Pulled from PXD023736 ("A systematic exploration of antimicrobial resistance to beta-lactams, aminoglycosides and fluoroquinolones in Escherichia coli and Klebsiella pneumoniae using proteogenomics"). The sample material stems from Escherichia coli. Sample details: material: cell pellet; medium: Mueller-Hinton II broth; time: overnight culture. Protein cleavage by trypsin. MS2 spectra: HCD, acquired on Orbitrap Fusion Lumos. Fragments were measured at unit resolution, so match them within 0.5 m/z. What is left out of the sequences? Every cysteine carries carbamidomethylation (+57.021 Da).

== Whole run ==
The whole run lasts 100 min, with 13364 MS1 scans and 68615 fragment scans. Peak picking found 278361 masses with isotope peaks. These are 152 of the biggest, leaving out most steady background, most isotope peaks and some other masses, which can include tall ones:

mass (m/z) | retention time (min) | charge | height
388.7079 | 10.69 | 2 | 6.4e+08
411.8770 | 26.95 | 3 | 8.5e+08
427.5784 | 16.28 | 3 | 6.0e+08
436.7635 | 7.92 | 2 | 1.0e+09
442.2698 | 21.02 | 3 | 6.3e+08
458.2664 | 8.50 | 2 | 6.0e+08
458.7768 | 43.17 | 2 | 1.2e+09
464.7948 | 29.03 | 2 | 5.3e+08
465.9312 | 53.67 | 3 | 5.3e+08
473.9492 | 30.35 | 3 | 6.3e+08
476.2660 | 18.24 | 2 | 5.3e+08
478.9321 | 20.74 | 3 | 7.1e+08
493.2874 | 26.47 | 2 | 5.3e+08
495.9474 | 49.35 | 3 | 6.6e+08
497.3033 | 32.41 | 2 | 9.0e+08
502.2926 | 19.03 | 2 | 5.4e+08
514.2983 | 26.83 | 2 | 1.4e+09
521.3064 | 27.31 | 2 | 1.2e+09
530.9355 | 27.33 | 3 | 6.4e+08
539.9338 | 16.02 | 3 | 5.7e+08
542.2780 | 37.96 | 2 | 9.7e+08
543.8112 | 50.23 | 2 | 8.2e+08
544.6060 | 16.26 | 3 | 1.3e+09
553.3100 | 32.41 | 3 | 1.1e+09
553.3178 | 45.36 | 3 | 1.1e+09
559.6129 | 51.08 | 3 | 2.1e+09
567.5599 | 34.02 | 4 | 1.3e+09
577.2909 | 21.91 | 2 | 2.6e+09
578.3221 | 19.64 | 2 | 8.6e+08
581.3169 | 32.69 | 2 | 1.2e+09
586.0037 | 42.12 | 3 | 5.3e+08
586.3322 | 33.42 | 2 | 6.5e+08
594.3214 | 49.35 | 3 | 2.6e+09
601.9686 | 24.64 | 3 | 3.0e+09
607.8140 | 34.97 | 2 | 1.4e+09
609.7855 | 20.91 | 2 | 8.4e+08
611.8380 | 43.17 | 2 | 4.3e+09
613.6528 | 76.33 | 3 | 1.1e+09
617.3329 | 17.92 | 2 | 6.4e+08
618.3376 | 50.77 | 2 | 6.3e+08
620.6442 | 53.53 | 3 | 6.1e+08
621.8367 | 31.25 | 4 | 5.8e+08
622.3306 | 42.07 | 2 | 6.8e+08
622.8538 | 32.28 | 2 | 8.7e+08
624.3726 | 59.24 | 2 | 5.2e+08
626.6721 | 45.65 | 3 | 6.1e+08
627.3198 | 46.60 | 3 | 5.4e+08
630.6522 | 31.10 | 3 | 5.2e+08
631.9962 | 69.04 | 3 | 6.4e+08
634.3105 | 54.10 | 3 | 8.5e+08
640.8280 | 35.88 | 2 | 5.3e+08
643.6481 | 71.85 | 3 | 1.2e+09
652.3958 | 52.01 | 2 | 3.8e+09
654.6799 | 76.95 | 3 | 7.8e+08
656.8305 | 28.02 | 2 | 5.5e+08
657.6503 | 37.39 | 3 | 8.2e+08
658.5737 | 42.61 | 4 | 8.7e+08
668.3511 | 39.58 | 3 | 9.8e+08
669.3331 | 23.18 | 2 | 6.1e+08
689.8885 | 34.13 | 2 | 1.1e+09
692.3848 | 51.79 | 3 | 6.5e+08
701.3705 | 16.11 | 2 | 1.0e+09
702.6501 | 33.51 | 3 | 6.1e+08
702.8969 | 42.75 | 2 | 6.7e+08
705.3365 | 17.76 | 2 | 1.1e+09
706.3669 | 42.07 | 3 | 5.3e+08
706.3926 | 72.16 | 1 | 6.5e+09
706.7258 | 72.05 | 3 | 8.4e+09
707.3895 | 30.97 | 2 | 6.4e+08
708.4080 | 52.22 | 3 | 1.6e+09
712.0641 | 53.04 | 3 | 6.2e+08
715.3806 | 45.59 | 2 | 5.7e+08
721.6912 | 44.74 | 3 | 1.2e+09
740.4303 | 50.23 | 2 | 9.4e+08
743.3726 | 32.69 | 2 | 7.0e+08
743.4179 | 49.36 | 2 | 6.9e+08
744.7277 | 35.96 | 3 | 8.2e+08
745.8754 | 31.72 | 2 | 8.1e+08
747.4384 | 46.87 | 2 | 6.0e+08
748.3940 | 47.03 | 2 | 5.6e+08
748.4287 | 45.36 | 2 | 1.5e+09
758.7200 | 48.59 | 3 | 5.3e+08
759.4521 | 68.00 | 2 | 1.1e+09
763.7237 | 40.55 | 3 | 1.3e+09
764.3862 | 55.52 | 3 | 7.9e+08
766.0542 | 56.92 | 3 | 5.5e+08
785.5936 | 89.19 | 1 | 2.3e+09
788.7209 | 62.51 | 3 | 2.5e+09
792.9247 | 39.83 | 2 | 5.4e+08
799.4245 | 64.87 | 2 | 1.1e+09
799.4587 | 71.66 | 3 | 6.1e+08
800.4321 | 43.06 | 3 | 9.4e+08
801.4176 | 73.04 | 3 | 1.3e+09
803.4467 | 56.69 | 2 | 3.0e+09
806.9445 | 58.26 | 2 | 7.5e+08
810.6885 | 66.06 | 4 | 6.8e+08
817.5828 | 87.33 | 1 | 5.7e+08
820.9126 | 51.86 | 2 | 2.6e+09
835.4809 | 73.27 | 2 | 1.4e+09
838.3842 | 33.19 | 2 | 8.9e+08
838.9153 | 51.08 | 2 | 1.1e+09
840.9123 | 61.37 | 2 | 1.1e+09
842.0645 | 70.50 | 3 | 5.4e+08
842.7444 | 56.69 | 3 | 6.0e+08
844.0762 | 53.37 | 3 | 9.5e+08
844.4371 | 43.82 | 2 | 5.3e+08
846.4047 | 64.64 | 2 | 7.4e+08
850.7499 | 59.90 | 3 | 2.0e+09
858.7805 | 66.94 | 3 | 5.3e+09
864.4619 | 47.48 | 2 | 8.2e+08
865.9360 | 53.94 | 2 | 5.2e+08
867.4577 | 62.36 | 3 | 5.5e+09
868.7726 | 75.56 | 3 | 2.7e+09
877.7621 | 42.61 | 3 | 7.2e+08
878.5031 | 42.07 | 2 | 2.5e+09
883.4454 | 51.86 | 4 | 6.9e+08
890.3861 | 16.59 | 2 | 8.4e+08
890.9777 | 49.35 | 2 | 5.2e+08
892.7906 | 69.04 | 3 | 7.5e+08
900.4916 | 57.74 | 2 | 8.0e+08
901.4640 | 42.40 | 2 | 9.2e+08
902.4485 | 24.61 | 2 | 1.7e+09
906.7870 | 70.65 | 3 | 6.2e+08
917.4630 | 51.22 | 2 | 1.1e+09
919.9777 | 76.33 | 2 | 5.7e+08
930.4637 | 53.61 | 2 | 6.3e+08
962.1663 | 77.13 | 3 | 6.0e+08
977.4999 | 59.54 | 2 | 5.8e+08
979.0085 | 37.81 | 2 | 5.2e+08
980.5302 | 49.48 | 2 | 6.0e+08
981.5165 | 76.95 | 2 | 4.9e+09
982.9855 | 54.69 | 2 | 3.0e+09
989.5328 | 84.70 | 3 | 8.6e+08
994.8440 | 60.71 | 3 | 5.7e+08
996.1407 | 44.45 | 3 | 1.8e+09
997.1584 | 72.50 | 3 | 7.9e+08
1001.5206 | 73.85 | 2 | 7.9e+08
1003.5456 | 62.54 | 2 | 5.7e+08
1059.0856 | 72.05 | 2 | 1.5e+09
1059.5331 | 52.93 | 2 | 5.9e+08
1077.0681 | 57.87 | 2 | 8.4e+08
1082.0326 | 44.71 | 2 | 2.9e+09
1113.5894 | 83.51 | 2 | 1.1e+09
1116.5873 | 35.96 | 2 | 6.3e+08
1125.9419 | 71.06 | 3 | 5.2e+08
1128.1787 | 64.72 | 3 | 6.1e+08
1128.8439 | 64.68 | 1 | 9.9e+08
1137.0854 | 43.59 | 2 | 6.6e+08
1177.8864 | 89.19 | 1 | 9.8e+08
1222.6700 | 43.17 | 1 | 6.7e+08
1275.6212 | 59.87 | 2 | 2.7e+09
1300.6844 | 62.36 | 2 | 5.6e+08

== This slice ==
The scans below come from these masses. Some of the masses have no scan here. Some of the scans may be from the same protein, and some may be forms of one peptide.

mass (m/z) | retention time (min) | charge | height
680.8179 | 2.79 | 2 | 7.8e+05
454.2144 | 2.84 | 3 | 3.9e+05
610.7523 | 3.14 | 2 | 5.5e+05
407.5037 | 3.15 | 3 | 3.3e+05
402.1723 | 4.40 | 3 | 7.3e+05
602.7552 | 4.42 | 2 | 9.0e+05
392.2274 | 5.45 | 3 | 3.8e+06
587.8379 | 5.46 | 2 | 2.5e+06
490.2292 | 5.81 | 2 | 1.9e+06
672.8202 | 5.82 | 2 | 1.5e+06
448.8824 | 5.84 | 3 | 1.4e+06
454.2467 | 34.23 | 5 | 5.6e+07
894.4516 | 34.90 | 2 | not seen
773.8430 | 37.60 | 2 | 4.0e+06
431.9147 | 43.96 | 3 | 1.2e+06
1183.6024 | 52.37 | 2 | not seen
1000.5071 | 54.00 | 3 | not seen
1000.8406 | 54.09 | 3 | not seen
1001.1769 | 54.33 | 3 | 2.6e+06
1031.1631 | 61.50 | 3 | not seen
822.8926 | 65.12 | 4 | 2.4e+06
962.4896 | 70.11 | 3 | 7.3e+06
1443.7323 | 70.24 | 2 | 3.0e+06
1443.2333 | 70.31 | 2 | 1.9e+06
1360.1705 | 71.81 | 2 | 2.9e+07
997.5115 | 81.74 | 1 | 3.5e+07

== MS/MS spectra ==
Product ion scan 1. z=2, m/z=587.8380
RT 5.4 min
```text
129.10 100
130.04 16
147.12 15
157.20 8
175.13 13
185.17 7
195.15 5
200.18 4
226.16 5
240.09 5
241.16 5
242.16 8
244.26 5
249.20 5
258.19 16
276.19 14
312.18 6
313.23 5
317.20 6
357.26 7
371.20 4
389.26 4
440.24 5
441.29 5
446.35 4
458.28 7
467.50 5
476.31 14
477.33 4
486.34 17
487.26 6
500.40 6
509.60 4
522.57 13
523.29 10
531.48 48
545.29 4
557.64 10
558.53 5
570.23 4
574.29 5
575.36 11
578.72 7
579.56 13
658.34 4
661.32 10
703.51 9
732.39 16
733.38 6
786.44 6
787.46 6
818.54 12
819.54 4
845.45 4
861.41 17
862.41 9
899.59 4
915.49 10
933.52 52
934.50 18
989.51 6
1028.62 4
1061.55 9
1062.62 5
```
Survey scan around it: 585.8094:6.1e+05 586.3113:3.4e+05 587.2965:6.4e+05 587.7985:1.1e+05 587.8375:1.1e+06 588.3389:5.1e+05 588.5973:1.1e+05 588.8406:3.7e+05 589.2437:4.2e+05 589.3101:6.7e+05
Peak annotations:
147.12: y1+
276.19: y2+
389.26: y3+
476.31: y4+
575.36: y5+
703.51: y6+
818.54: y7+
933.52: y8+
1061.55: y9+
531.48: y9++
242.16: b2+
357.26: b3+
786.44: b7+
899.59: b8+
1028.62: b9+
129.10: y1-H2O+
258.19: y2-H2O+
371.20: y3-H2O+
915.49: y8-H2O+
477.33: y4+ isotope
819.54: y7+ isotope
934.50: y8+ isotope
1062.62: y9+ isotope
Candidates, best first:
#1 IKDDKVSLEK	99%
From: Uncharacterized oxidoreductase YdhV (ydhV, P76192)

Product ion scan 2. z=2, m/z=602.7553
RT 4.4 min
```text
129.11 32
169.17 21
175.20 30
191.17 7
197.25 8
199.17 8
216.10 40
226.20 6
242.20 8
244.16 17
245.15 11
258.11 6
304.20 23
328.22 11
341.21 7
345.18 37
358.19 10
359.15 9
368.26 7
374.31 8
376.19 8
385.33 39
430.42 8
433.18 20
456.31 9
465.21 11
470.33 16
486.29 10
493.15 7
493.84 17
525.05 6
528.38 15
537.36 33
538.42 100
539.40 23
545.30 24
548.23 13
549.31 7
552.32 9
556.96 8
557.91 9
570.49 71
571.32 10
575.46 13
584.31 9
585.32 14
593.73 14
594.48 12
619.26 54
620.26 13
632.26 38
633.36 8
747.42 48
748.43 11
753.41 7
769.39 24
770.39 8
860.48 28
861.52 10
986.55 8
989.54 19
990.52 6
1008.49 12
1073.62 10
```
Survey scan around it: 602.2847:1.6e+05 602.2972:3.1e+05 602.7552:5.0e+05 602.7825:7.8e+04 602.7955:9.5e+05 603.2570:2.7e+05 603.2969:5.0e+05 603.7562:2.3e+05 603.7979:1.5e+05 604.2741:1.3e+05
Peak annotations:
175.20: y1+
385.33: y3+
545.30: y4+
632.26: y5+
769.39: y6+
465.21: y7++
986.55: y8+
493.84: y8++
1073.62: y9+
537.36: y9++
368.26: y3-NH3+
258.11: b3-H2O+
191.17: a2+
528.38: y9-H2O++ or y4-NH3+
593.73: precursor-H2O++
633.36: y5+ isotope
770.39: y6+ isotope
Candidates, best first:
#1 MSGCHSCPIR	99%
From: Uncharacterized oxidoreductase YdhV (ydhV, P76192)

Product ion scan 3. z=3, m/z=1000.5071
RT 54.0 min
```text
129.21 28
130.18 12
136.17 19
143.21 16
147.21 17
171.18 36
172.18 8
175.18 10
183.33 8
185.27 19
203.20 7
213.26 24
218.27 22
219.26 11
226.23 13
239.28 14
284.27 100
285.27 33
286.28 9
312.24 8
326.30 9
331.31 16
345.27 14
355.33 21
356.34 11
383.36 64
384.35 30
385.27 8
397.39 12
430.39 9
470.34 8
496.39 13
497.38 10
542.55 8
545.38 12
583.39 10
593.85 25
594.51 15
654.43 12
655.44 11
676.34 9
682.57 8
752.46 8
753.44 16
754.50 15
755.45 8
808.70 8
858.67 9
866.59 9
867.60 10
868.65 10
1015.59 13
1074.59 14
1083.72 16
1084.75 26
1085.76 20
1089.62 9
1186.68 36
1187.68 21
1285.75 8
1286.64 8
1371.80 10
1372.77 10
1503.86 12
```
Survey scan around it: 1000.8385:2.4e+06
Peak annotations:
175.18: y1+
1089.62: y10+
545.38: y10++
1186.68: y11+
593.85: y11++
858.67: y16++
345.27: b6++
1074.59: b11+
676.34: y6-NH3+
1187.68: y11+ isotope
Candidates, best first:
#1 KGLFWGAAEGGPIETGEIPPGNQNTVGFR	90%
From: Uncharacterized oxidoreductase YdhV (ydhV, P76192)

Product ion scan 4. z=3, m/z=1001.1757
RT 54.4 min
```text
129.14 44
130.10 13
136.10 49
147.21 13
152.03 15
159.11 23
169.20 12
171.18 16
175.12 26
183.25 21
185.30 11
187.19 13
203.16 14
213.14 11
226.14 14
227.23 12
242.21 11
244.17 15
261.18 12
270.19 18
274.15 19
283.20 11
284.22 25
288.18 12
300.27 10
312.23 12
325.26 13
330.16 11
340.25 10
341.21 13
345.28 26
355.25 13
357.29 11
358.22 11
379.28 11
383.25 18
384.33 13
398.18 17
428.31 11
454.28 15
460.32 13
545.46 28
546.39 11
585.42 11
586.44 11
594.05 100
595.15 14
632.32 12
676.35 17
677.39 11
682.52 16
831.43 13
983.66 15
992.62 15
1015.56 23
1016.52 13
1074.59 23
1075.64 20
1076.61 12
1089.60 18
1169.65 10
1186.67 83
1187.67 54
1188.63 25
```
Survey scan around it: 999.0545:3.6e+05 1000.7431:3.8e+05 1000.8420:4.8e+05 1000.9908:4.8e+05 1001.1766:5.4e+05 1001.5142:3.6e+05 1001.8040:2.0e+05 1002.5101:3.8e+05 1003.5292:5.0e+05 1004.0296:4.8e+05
Peak annotations:
175.12: y1+
379.28: y3+
992.62: y9+
1089.60: y10+
545.46: y10++
1186.67: y11+
594.05: y11++
632.32: b5+
345.28: b6++
831.43: b8+
1074.59: b11+
586.44: b12++
460.32: y4-H2O+
676.35: y6-NH3+
1169.65: y11-NH3+
169.20: b2-NH3+
428.31: b4-H2O+
159.11: Imm-W
1187.67: y11+ isotope
Candidates, best first:
#1 KGLFWGAAEGGPIETGEIPPGNQNTVGFR at M+2	90%
From: Uncharacterized oxidoreductase YdhV (ydhV, P76192)

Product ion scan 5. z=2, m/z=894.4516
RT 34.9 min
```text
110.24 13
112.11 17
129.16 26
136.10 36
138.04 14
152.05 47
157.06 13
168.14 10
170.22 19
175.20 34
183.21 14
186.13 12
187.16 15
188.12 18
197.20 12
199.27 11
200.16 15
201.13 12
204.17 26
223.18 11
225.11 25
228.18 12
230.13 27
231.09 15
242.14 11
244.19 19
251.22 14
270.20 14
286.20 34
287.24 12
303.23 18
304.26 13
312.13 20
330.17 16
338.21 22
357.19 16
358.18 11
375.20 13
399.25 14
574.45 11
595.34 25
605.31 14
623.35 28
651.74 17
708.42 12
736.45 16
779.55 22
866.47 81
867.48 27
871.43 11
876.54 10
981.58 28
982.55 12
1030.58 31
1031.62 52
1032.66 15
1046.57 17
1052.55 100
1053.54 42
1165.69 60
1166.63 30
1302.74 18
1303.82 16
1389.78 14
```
Peak annotations:
175.20: y1+
304.26: y2+
375.20: y3+
866.47: y8+
981.58: y9+
1052.55: y10+
1165.69: y11+
1302.74: y12+
1389.78: y13+
157.06: b2+
286.20: b3+
399.25: b4+
623.35: b6+
736.45: b7+
605.31: b6-H2O+
129.16: a2+
595.34: a6+
708.42: a7+
779.55: a8+
110.24: Imm-H
136.10: Imm-Y
867.48: y8+ isotope
982.55: y9+ isotope
1053.54: y10+ isotope
1166.63: y11+ isotope
1303.82: y12+ isotope
Candidates, best first:
#1 VGELSHLADGSYAIAER	99%
From: Uncharacterized oxidoreductase YdhV (ydhV, P76192)

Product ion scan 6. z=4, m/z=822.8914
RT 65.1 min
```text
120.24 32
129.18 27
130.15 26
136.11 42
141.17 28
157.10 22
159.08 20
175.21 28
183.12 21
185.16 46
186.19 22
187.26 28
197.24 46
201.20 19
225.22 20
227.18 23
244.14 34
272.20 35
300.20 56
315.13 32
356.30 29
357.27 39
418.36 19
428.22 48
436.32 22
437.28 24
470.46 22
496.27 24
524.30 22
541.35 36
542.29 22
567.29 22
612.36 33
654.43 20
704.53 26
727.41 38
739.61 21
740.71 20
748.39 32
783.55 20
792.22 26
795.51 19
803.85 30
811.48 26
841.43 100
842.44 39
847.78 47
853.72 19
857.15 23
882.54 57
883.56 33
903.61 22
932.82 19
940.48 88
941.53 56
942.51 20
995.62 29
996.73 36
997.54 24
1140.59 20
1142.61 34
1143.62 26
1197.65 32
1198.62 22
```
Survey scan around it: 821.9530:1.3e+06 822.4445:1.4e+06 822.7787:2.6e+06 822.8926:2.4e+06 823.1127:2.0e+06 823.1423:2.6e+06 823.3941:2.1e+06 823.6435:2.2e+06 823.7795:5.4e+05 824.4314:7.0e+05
Peak annotations:
175.21: y1+
436.32: y3+
567.29: y4+
727.41: y5+
841.43: y6+
940.48: y7+
1140.59: y9+
1197.65: y10+
792.22: y14++
300.20: b2+
524.30: b9++
157.10: y1-H2O+
418.36: y3-H2O+
272.20: a2+ or y2-NH3+
748.39: y20+++ or y13++
120.24: Imm-F
136.11: Imm-Y
159.08: Imm-W
842.44: y6+ isotope
941.53: y7+ isotope
1198.62: y10+ isotope
Candidates, best first:
#1 LWSPFGYPVHHANEASAQVGSIVNCMFNR	90%
From: Uncharacterized oxidoreductase YdhV (ydhV, P76192)

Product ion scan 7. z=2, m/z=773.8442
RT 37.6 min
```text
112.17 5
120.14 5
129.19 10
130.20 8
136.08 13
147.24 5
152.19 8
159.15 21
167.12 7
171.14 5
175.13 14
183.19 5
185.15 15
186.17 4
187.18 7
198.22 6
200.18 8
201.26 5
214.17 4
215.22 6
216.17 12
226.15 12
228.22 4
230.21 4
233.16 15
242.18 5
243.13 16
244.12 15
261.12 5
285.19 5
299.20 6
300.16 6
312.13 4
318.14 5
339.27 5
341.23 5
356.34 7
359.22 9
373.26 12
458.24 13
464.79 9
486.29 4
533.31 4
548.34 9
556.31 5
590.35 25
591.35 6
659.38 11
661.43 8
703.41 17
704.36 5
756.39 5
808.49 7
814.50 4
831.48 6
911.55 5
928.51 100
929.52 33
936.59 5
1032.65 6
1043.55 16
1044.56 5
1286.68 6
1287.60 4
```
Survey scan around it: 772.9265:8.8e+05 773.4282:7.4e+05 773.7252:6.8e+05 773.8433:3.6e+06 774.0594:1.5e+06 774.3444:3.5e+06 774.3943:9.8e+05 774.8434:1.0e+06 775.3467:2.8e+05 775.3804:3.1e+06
Peak annotations:
175.13: y1+
373.26: y3+
533.31: y4+
590.35: y5+
703.41: y6+
831.48: y7+
928.51: y8+
464.79: y8++
1043.55: y9+
1286.68: y11+
261.12: b2+
318.14: b3+
814.50: y7-NH3+
911.55: y8-NH3+
243.13: b2-H2O+
486.29: b4-H2O+
233.16: a2+
159.15: Imm-W
704.36: y6+ isotope
929.52: y8+ isotope
1044.56: y9+ isotope
1287.60: y11+ isotope
Candidates, best first:
#1 EMGWDPQLGCPTR	99%
From: Uncharacterized oxidoreductase YdhV (ydhV, P76192)

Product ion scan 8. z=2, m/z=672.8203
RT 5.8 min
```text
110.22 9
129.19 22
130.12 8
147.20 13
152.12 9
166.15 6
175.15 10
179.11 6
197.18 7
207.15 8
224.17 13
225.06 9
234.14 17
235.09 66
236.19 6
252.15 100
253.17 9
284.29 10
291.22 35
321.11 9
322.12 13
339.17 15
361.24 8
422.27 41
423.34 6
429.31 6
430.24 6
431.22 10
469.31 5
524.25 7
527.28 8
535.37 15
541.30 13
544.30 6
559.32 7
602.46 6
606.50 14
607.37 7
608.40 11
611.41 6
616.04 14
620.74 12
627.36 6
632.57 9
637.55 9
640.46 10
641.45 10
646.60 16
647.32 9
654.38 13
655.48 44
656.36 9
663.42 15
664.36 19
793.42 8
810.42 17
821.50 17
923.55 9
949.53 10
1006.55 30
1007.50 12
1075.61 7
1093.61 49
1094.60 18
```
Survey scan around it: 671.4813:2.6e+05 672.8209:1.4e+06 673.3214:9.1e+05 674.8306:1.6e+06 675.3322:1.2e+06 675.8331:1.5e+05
Peak annotations:
147.20: y1+
291.22: y3+
422.27: y4+
535.37: y5+
606.50: y6+
663.42: y7+
821.50: y9+
949.53: y11+
1006.55: y12+
1093.61: y13+
616.04: y14++
252.15: b2+
339.17: b3+
524.25: b6+
810.42: b10+
923.55: b11+
129.19: y1-H2O+
1075.61: y13-H2O+
235.09: b2-NH3+
321.11: b3-H2O+
322.12: b3-NH3+
793.42: b10-NH3+
224.17: a2+
654.38: a8+
234.14: b2-H2O+ or y2+
110.22: Imm-H
423.34: y4+ isotope
607.37: y6+ isotope
1007.50: y12+ isotope
1094.60: y13+ isotope
Candidates, best first:
#1 NHSGGAGTGAIMGSK	99%
From: Uncharacterized oxidoreductase YdhV (ydhV, P76192)

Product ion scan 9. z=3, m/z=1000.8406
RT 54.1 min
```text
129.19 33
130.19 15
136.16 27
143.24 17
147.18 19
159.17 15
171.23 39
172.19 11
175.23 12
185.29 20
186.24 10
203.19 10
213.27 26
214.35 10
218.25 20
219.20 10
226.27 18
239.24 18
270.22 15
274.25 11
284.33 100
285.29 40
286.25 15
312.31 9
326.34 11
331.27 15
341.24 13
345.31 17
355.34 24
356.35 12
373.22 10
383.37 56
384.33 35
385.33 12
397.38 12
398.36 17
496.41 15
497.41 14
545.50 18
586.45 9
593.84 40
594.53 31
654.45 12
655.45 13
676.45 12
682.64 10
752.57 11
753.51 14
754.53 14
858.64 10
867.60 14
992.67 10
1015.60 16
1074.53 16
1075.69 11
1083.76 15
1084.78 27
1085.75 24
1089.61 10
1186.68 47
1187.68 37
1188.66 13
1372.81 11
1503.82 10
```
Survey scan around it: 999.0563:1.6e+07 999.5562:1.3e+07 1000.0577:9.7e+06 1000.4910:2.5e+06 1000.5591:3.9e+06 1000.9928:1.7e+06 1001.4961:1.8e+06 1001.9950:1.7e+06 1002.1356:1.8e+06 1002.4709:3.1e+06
Peak annotations:
175.23: y1+
1089.61: y10+
545.50: y10++
1186.68: y11+
593.84: y11++
858.64: y16++
345.31: b6++
1074.53: b11+
586.45: b12++
159.17: Imm-W
1075.69: b11+ isotope
1187.68: y11+ isotope
Candidates, best first:
#1 KGLFWGAAEGGPIETGEIPPGNQNTVGFR at M+1	90%
From: Uncharacterized oxidoreductase YdhV (ydhV, P76192)

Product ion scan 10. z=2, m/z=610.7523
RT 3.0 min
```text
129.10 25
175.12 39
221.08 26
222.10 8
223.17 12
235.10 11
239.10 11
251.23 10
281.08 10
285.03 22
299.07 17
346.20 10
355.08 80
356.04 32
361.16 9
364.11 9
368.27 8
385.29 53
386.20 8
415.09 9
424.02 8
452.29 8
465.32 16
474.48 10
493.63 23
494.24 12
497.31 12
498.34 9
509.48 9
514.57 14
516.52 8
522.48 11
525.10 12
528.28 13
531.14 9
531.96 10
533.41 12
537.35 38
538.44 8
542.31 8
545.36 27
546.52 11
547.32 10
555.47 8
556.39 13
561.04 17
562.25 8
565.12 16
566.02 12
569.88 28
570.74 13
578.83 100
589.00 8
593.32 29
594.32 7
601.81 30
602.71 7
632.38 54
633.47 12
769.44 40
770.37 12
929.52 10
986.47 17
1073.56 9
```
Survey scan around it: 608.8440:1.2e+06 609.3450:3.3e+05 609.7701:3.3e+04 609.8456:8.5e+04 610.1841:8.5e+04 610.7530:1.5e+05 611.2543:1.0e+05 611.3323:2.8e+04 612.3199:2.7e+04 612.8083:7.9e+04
Relative to scan 2, this peptide measures about 15.99 Da heavier. The peaks in common include scan 2's y3+, y4+, y5+, y6+, y7++, y8+, y9+ and y9++.
Peak annotations:
175.12: y1+
385.29: y3+
545.36: y4+
632.38: y5+
769.44: y6+
929.52: y7+
465.32: y7++
986.47: y8+
1073.56: y9+
537.35: y9++
235.10: b2+
452.29: b4+
368.27: y3-NH3+
528.28: y4-NH3+ or y9-H2O++
601.81: precursor-H2O++
386.20: y3+ isotope
546.52: y4+ isotope
633.47: y5+ isotope
770.37: y6+ isotope
Candidates, best first:
#1 M[+15.9949]SGCHSCPIR	99%
From: Uncharacterized oxidoreductase YdhV (ydhV, P76192)

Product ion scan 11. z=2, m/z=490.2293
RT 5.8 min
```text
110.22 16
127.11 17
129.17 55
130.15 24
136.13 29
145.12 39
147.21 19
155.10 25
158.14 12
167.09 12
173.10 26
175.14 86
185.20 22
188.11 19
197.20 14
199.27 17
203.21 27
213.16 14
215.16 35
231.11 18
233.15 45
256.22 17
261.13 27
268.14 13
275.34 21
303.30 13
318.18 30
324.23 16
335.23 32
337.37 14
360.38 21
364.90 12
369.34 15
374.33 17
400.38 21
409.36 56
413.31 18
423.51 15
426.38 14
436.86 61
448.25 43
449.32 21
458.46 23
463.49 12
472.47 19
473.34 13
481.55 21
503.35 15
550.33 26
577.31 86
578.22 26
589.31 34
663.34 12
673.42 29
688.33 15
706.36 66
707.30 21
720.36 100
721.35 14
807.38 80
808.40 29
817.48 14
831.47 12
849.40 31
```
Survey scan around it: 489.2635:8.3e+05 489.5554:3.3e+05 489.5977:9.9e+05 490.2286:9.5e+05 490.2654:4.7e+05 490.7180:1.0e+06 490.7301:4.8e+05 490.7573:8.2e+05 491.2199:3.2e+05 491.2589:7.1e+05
Peak annotations:
175.14: y1+
335.23: y2+
448.25: y3+
577.31: y4+
706.36: y5+
807.38: y6+
173.10: b2+
158.14: y1-NH3+
318.18: y2-NH3+
688.33: y5-H2O+
155.10: b2-H2O+
256.22: b3-H2O+
145.12: a2+
578.22: y4+ isotope
707.30: y5+ isotope
808.40: y6+ isotope
Candidates, best first:
#1 ATTEEICR	99%
From: Uncharacterized oxidoreductase YdhV (ydhV, P76192)

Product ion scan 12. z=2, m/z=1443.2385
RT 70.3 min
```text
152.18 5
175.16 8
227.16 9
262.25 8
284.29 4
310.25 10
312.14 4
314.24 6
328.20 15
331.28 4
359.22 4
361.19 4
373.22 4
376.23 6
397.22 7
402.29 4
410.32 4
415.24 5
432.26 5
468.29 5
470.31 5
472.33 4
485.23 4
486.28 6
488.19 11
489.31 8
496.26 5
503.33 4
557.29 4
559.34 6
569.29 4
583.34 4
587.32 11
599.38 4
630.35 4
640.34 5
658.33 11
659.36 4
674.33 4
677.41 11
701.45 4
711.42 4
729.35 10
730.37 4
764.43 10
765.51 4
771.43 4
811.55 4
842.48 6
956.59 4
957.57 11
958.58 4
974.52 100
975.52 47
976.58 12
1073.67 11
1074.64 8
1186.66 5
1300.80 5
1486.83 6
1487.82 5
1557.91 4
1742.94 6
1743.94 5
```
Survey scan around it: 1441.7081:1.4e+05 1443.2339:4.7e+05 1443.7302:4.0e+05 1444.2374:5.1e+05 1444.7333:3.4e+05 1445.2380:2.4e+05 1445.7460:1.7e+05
Peak annotations:
175.16: y1+
262.25: y2+
376.23: y3+
489.31: y4+
677.41: y6+
764.43: y7+
974.52: y9+
1073.67: y10+
1186.66: y11+
1300.80: y12+
1486.83: y14+
1742.94: y17+
359.22: y3-NH3+
472.33: y4-NH3+
956.59: y9-H2O+
957.57: y9-NH3+
284.29: b3-H2O+
771.43: b7-H2O+
765.51: y7+ isotope
958.58: y9-NH3+ isotope
975.52: y9+ isotope
1074.64: y10+ isotope
1487.82: y14+ isotope
1743.94: y17+ isotope
Candidates, best first:
#1 LTSPETCVAAIGQAGENLVPLSGMLNSR	90%
From: Uncharacterized oxidoreductase YdhV (ydhV, P76192)

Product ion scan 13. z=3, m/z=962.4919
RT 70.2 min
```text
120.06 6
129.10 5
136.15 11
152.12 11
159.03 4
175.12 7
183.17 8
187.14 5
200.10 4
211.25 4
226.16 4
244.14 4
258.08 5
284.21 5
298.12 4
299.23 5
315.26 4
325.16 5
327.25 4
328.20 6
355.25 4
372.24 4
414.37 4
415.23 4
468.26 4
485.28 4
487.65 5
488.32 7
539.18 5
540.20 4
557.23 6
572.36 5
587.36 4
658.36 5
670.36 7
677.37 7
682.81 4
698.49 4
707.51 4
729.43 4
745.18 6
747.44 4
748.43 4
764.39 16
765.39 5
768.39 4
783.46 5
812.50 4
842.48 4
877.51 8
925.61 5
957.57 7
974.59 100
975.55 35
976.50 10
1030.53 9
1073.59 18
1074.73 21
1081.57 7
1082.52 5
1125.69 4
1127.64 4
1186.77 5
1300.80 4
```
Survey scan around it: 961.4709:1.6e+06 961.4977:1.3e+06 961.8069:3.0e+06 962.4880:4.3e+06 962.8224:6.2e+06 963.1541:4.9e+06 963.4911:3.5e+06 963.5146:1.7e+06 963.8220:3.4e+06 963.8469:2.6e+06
The same neutral mass as scan 12, in a different charge state and at about the same time. The peaks in common include scan 12's y1+, y6+, y7+, y9+, y10+, y11+ and y12+.
Peak annotations:
175.12: y1+
677.37: y6+
764.39: y7+
877.51: y8+
974.59: y9+
1073.59: y10+
1186.77: y11+
1300.80: y12+
1030.53: b10+
244.14: y2-H2O+
284.21: b3-H2O+
187.14: a2+
765.39: y7+ isotope
975.55: y9+ isotope
Candidates, best first:
#1 LTSPETCVAAIGQAGENLVPLSGMLNSR	90%
From: Uncharacterized oxidoreductase YdhV (ydhV, P76192)

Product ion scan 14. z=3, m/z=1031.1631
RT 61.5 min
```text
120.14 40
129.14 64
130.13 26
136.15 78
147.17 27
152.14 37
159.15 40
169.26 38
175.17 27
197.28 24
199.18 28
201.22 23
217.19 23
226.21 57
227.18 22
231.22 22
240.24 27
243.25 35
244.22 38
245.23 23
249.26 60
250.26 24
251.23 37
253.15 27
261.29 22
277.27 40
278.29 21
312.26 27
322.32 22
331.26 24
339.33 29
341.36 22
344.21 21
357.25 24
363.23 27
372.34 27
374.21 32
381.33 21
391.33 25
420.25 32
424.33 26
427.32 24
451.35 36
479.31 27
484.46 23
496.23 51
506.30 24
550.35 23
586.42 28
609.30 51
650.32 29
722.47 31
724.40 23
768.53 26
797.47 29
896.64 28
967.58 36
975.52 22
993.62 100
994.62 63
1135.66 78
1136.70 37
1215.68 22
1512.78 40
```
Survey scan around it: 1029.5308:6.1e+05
Peak annotations:
147.17: y1+
420.25: y4+
650.32: y6+
797.47: y7+
896.64: y8+
993.62: y9+
244.22: b2+
381.33: b3+
496.23: b4+
609.30: b5+
722.47: b6+
129.14: y1-H2O+
975.52: y9-H2O+
226.21: b2-H2O+
479.31: b4-NH3+
363.23: y3+ or b3-H2O+
120.14: Imm-F
159.15: Imm-W
994.62: y9+ isotope
Candidates, best first:
#1 NEHDLICSWVFDKDPQIPVFTEGTDK at M+1	90%
From: Uncharacterized oxidoreductase YdhV (ydhV, P76192)

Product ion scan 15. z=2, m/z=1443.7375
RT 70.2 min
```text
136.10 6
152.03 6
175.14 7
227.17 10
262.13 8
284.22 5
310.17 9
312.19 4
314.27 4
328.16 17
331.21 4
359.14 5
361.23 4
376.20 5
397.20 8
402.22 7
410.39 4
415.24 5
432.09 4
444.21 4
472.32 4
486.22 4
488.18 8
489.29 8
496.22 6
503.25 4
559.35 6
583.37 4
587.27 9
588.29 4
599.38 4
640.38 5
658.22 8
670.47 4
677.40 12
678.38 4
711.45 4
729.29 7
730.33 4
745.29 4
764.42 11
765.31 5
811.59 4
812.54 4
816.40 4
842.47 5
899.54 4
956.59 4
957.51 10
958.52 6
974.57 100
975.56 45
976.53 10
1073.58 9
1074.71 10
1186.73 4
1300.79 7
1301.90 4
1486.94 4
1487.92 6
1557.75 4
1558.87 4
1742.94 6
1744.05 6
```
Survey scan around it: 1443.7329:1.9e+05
Peak annotations:
175.14: y1+
262.13: y2+
376.20: y3+
489.29: y4+
677.40: y6+
764.42: y7+
974.57: y9+
1073.58: y10+
1186.73: y11+
1300.79: y12+
1486.94: y14+
1742.94: y17+
359.14: y3-NH3+
472.32: y4-NH3+
956.59: y9-H2O+
957.51: y9-NH3+
284.22: b3-H2O+
678.38: y6+ isotope
765.31: y7+ isotope
958.52: y9-NH3+ isotope
975.56: y9+ isotope
1301.90: y12+ isotope
1744.05: y17+ isotope
Candidates, best first:
#1 LTSPETCVAAIGQAGENLVPLSGMLNSR at M+1	90%
From: Uncharacterized oxidoreductase YdhV (ydhV, P76192)

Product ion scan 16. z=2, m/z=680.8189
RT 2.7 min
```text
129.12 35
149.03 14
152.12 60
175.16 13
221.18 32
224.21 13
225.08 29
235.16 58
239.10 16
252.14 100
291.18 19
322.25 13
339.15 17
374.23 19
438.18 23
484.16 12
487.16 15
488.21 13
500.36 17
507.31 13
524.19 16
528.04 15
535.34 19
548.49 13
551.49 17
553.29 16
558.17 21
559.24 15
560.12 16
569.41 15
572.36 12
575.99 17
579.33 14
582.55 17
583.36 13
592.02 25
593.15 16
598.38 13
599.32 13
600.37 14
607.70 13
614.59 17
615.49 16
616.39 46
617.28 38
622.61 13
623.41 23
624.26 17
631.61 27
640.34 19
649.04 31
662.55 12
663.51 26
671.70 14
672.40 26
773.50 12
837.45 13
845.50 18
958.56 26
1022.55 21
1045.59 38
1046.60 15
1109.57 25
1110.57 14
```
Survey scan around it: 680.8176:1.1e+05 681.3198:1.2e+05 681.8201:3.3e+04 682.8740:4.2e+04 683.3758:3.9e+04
Against scan 8, the neutral mass is about 16.00 Da heavier. Recurring here: that scan's b2+, b3+, b6+ and y3+. Shifted by that mass: scan 8's y4+ to 438.18, y9+ to 837.45, y12+ to 1022.55, y13+ to 1109.57.
Peak annotations:
291.18: y3+
438.18: y4+
837.45: y9+
1022.55: y12+
1109.57: y13+
252.14: b2+
339.15: b3+
524.19: b6+
129.12: y1-H2O+
235.16: b2-NH3+
507.31: b6-NH3+
224.21: a2+
553.29: a7+
671.70: precursor-H2O++
1110.57: y13+ isotope
Candidates, best first:
#1 NHSGGAGTGAIM[+15.9949]GSK	99%
From: Uncharacterized oxidoreductase YdhV (ydhV, P76192)

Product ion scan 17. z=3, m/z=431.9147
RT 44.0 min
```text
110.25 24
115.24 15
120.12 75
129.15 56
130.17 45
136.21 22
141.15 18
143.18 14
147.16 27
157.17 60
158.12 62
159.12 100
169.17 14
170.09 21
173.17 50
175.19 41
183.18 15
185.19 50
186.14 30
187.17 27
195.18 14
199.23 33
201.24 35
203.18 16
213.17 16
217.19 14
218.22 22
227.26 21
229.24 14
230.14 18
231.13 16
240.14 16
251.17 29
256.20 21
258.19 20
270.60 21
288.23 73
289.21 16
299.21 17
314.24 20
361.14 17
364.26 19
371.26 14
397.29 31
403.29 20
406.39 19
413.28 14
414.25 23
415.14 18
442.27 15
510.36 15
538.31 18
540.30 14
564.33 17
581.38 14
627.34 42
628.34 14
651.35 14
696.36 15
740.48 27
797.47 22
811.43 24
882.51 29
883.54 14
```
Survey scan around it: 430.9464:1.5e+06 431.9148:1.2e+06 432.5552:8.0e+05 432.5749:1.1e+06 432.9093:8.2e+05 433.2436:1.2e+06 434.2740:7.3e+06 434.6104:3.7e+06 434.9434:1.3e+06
Peak annotations:
175.19: y1+
288.23: y2+
403.29: y3+
540.30: y4+
627.34: y5+
314.24: y5++
740.48: y6+
811.43: y7+
406.39: y7++
882.51: y8+
299.21: b3+
157.17: y1-H2O+
158.12: a2+
628.34: y5+ isotope
883.54: y8+ isotope
Candidates, best first:
#1 NALLAALSHDLR	99%
From: Sensor protein KdpD (kdpD, P21865)

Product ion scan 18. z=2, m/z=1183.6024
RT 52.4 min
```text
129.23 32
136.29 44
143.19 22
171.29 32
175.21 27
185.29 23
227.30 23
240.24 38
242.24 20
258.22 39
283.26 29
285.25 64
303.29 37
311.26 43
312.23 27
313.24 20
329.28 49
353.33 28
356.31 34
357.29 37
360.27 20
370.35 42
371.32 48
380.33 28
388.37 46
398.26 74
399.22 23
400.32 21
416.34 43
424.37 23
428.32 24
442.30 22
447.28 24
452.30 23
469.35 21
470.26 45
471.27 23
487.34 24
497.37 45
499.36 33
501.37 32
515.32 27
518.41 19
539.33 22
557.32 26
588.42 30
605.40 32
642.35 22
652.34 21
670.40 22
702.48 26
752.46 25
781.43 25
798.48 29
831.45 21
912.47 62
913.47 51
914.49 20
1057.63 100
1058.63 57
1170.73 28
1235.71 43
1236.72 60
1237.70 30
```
Peak annotations:
388.37: y3+
501.37: y4+
588.42: y5+
702.48: y6+
831.45: y7+
1057.63: y9+
1170.73: y10+
303.29: b4+
416.34: b5+
515.32: b6+
129.23: y1-H2O+
242.24: y2-H2O+
370.35: y3-H2O+
285.25: b4-H2O+
398.26: b5-H2O+
497.37: b6-H2O+
487.34: a6+
136.29: Imm-Y
399.22: b5-H2O+ isotope
1058.63: y9+ isotope
Candidates, best first:
#1 SGGTLVYATCSVLPEENSLQIK	90%
From: Ribosomal RNA small subunit methyltransferase B (rsmB, Q8XEE5)

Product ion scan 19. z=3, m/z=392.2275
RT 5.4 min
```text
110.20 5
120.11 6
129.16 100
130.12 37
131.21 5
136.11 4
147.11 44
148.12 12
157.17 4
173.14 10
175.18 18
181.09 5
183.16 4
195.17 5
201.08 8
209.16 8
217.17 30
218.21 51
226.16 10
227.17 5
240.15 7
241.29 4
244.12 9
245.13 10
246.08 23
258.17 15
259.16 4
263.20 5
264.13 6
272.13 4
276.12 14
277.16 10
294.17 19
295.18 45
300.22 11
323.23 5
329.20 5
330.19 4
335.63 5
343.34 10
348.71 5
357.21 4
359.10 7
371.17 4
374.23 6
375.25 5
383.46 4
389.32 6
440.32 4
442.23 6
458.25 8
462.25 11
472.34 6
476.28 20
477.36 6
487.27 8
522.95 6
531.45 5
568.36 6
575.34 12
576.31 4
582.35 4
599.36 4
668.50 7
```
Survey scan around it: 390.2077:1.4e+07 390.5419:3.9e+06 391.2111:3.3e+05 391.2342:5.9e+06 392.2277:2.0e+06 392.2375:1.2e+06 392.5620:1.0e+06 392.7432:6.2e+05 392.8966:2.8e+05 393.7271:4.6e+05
Same neutral mass as scan 1, at another charge and at about the same time. Recurring here: scan 1's b3+, y1+, y2+, y3+, y4+ and y5+.
Peak annotations:
147.11: y1+
276.12: y2+
389.32: y3+
476.28: y4+
575.34: y5+
357.21: b3+
472.34: b4+
201.08: b5+++
129.16: y1-H2O+
258.17: y2-H2O+
329.20: a3+
477.36: y4+ isotope
576.31: y5+ isotope
Candidates, best first:
#1 IKDDKVSLEK	99%
From: Uncharacterized oxidoreductase YdhV (ydhV, P76192)

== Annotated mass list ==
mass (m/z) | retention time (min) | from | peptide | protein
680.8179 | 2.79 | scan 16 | NHSGGAGTGAIM[+15.9949]GSK | ydhV
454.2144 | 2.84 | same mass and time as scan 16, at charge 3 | NHSGGAGTGAIM[+15.9949]GSK | ydhV
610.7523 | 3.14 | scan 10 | M[+15.9949]SGCHSCPIR | ydhV
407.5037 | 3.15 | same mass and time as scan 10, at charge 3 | M[+15.9949]SGCHSCPIR | ydhV
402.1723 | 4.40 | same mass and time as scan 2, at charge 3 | MSGCHSCPIR | ydhV
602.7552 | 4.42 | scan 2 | MSGCHSCPIR | ydhV
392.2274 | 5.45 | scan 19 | IKDDKVSLEK | ydhV
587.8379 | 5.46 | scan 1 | IKDDKVSLEK | ydhV
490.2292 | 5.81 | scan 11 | ATTEEICR | ydhV
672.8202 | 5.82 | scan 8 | NHSGGAGTGAIMGSK | ydhV
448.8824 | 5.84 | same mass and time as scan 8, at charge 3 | NHSGGAGTGAIMGSK | ydhV
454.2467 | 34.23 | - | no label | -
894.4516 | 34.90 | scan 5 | VGELSHLADGSYAIAER | ydhV
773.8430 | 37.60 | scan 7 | EMGWDPQLGCPTR | ydhV
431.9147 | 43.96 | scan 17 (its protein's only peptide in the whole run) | NALLAALSHDLR | kdpD (rests on one peptide)
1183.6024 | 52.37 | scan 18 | SGGTLVYATCSVLPEENSLQIK | rsmB
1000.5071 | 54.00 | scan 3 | KGLFWGAAEGGPIETGEIPPGNQNTVGFR | ydhV
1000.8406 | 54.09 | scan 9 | KGLFWGAAEGGPIETGEIPPGNQNTVGFR at M+1 | ydhV
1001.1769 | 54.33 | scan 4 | KGLFWGAAEGGPIETGEIPPGNQNTVGFR at M+2 | ydhV
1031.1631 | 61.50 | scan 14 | NEHDLICSWVFDKDPQIPVFTEGTDK at M+1 | ydhV
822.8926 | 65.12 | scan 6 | LWSPFGYPVHHANEASAQVGSIVNCMFNR | ydhV
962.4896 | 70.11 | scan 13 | LTSPETCVAAIGQAGENLVPLSGMLNSR | ydhV
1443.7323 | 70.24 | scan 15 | LTSPETCVAAIGQAGENLVPLSGMLNSR at M+1 | ydhV
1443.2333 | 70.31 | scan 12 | LTSPETCVAAIGQAGENLVPLSGMLNSR | ydhV
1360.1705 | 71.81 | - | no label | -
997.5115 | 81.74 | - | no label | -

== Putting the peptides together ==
- Scans 1, 2, 3, 4, 5, 6, 7, 8, 9, 10, 11, 12, 13, 14, 15, 16 and 19: 10 peptides of Uncharacterized oxidoreductase YdhV (ydhV, P76192). These scans cover residues 125-134, 145-195, 257-285, 304-313, 432-448, 463-491, 624-649 and 665-677 of its 700 residues.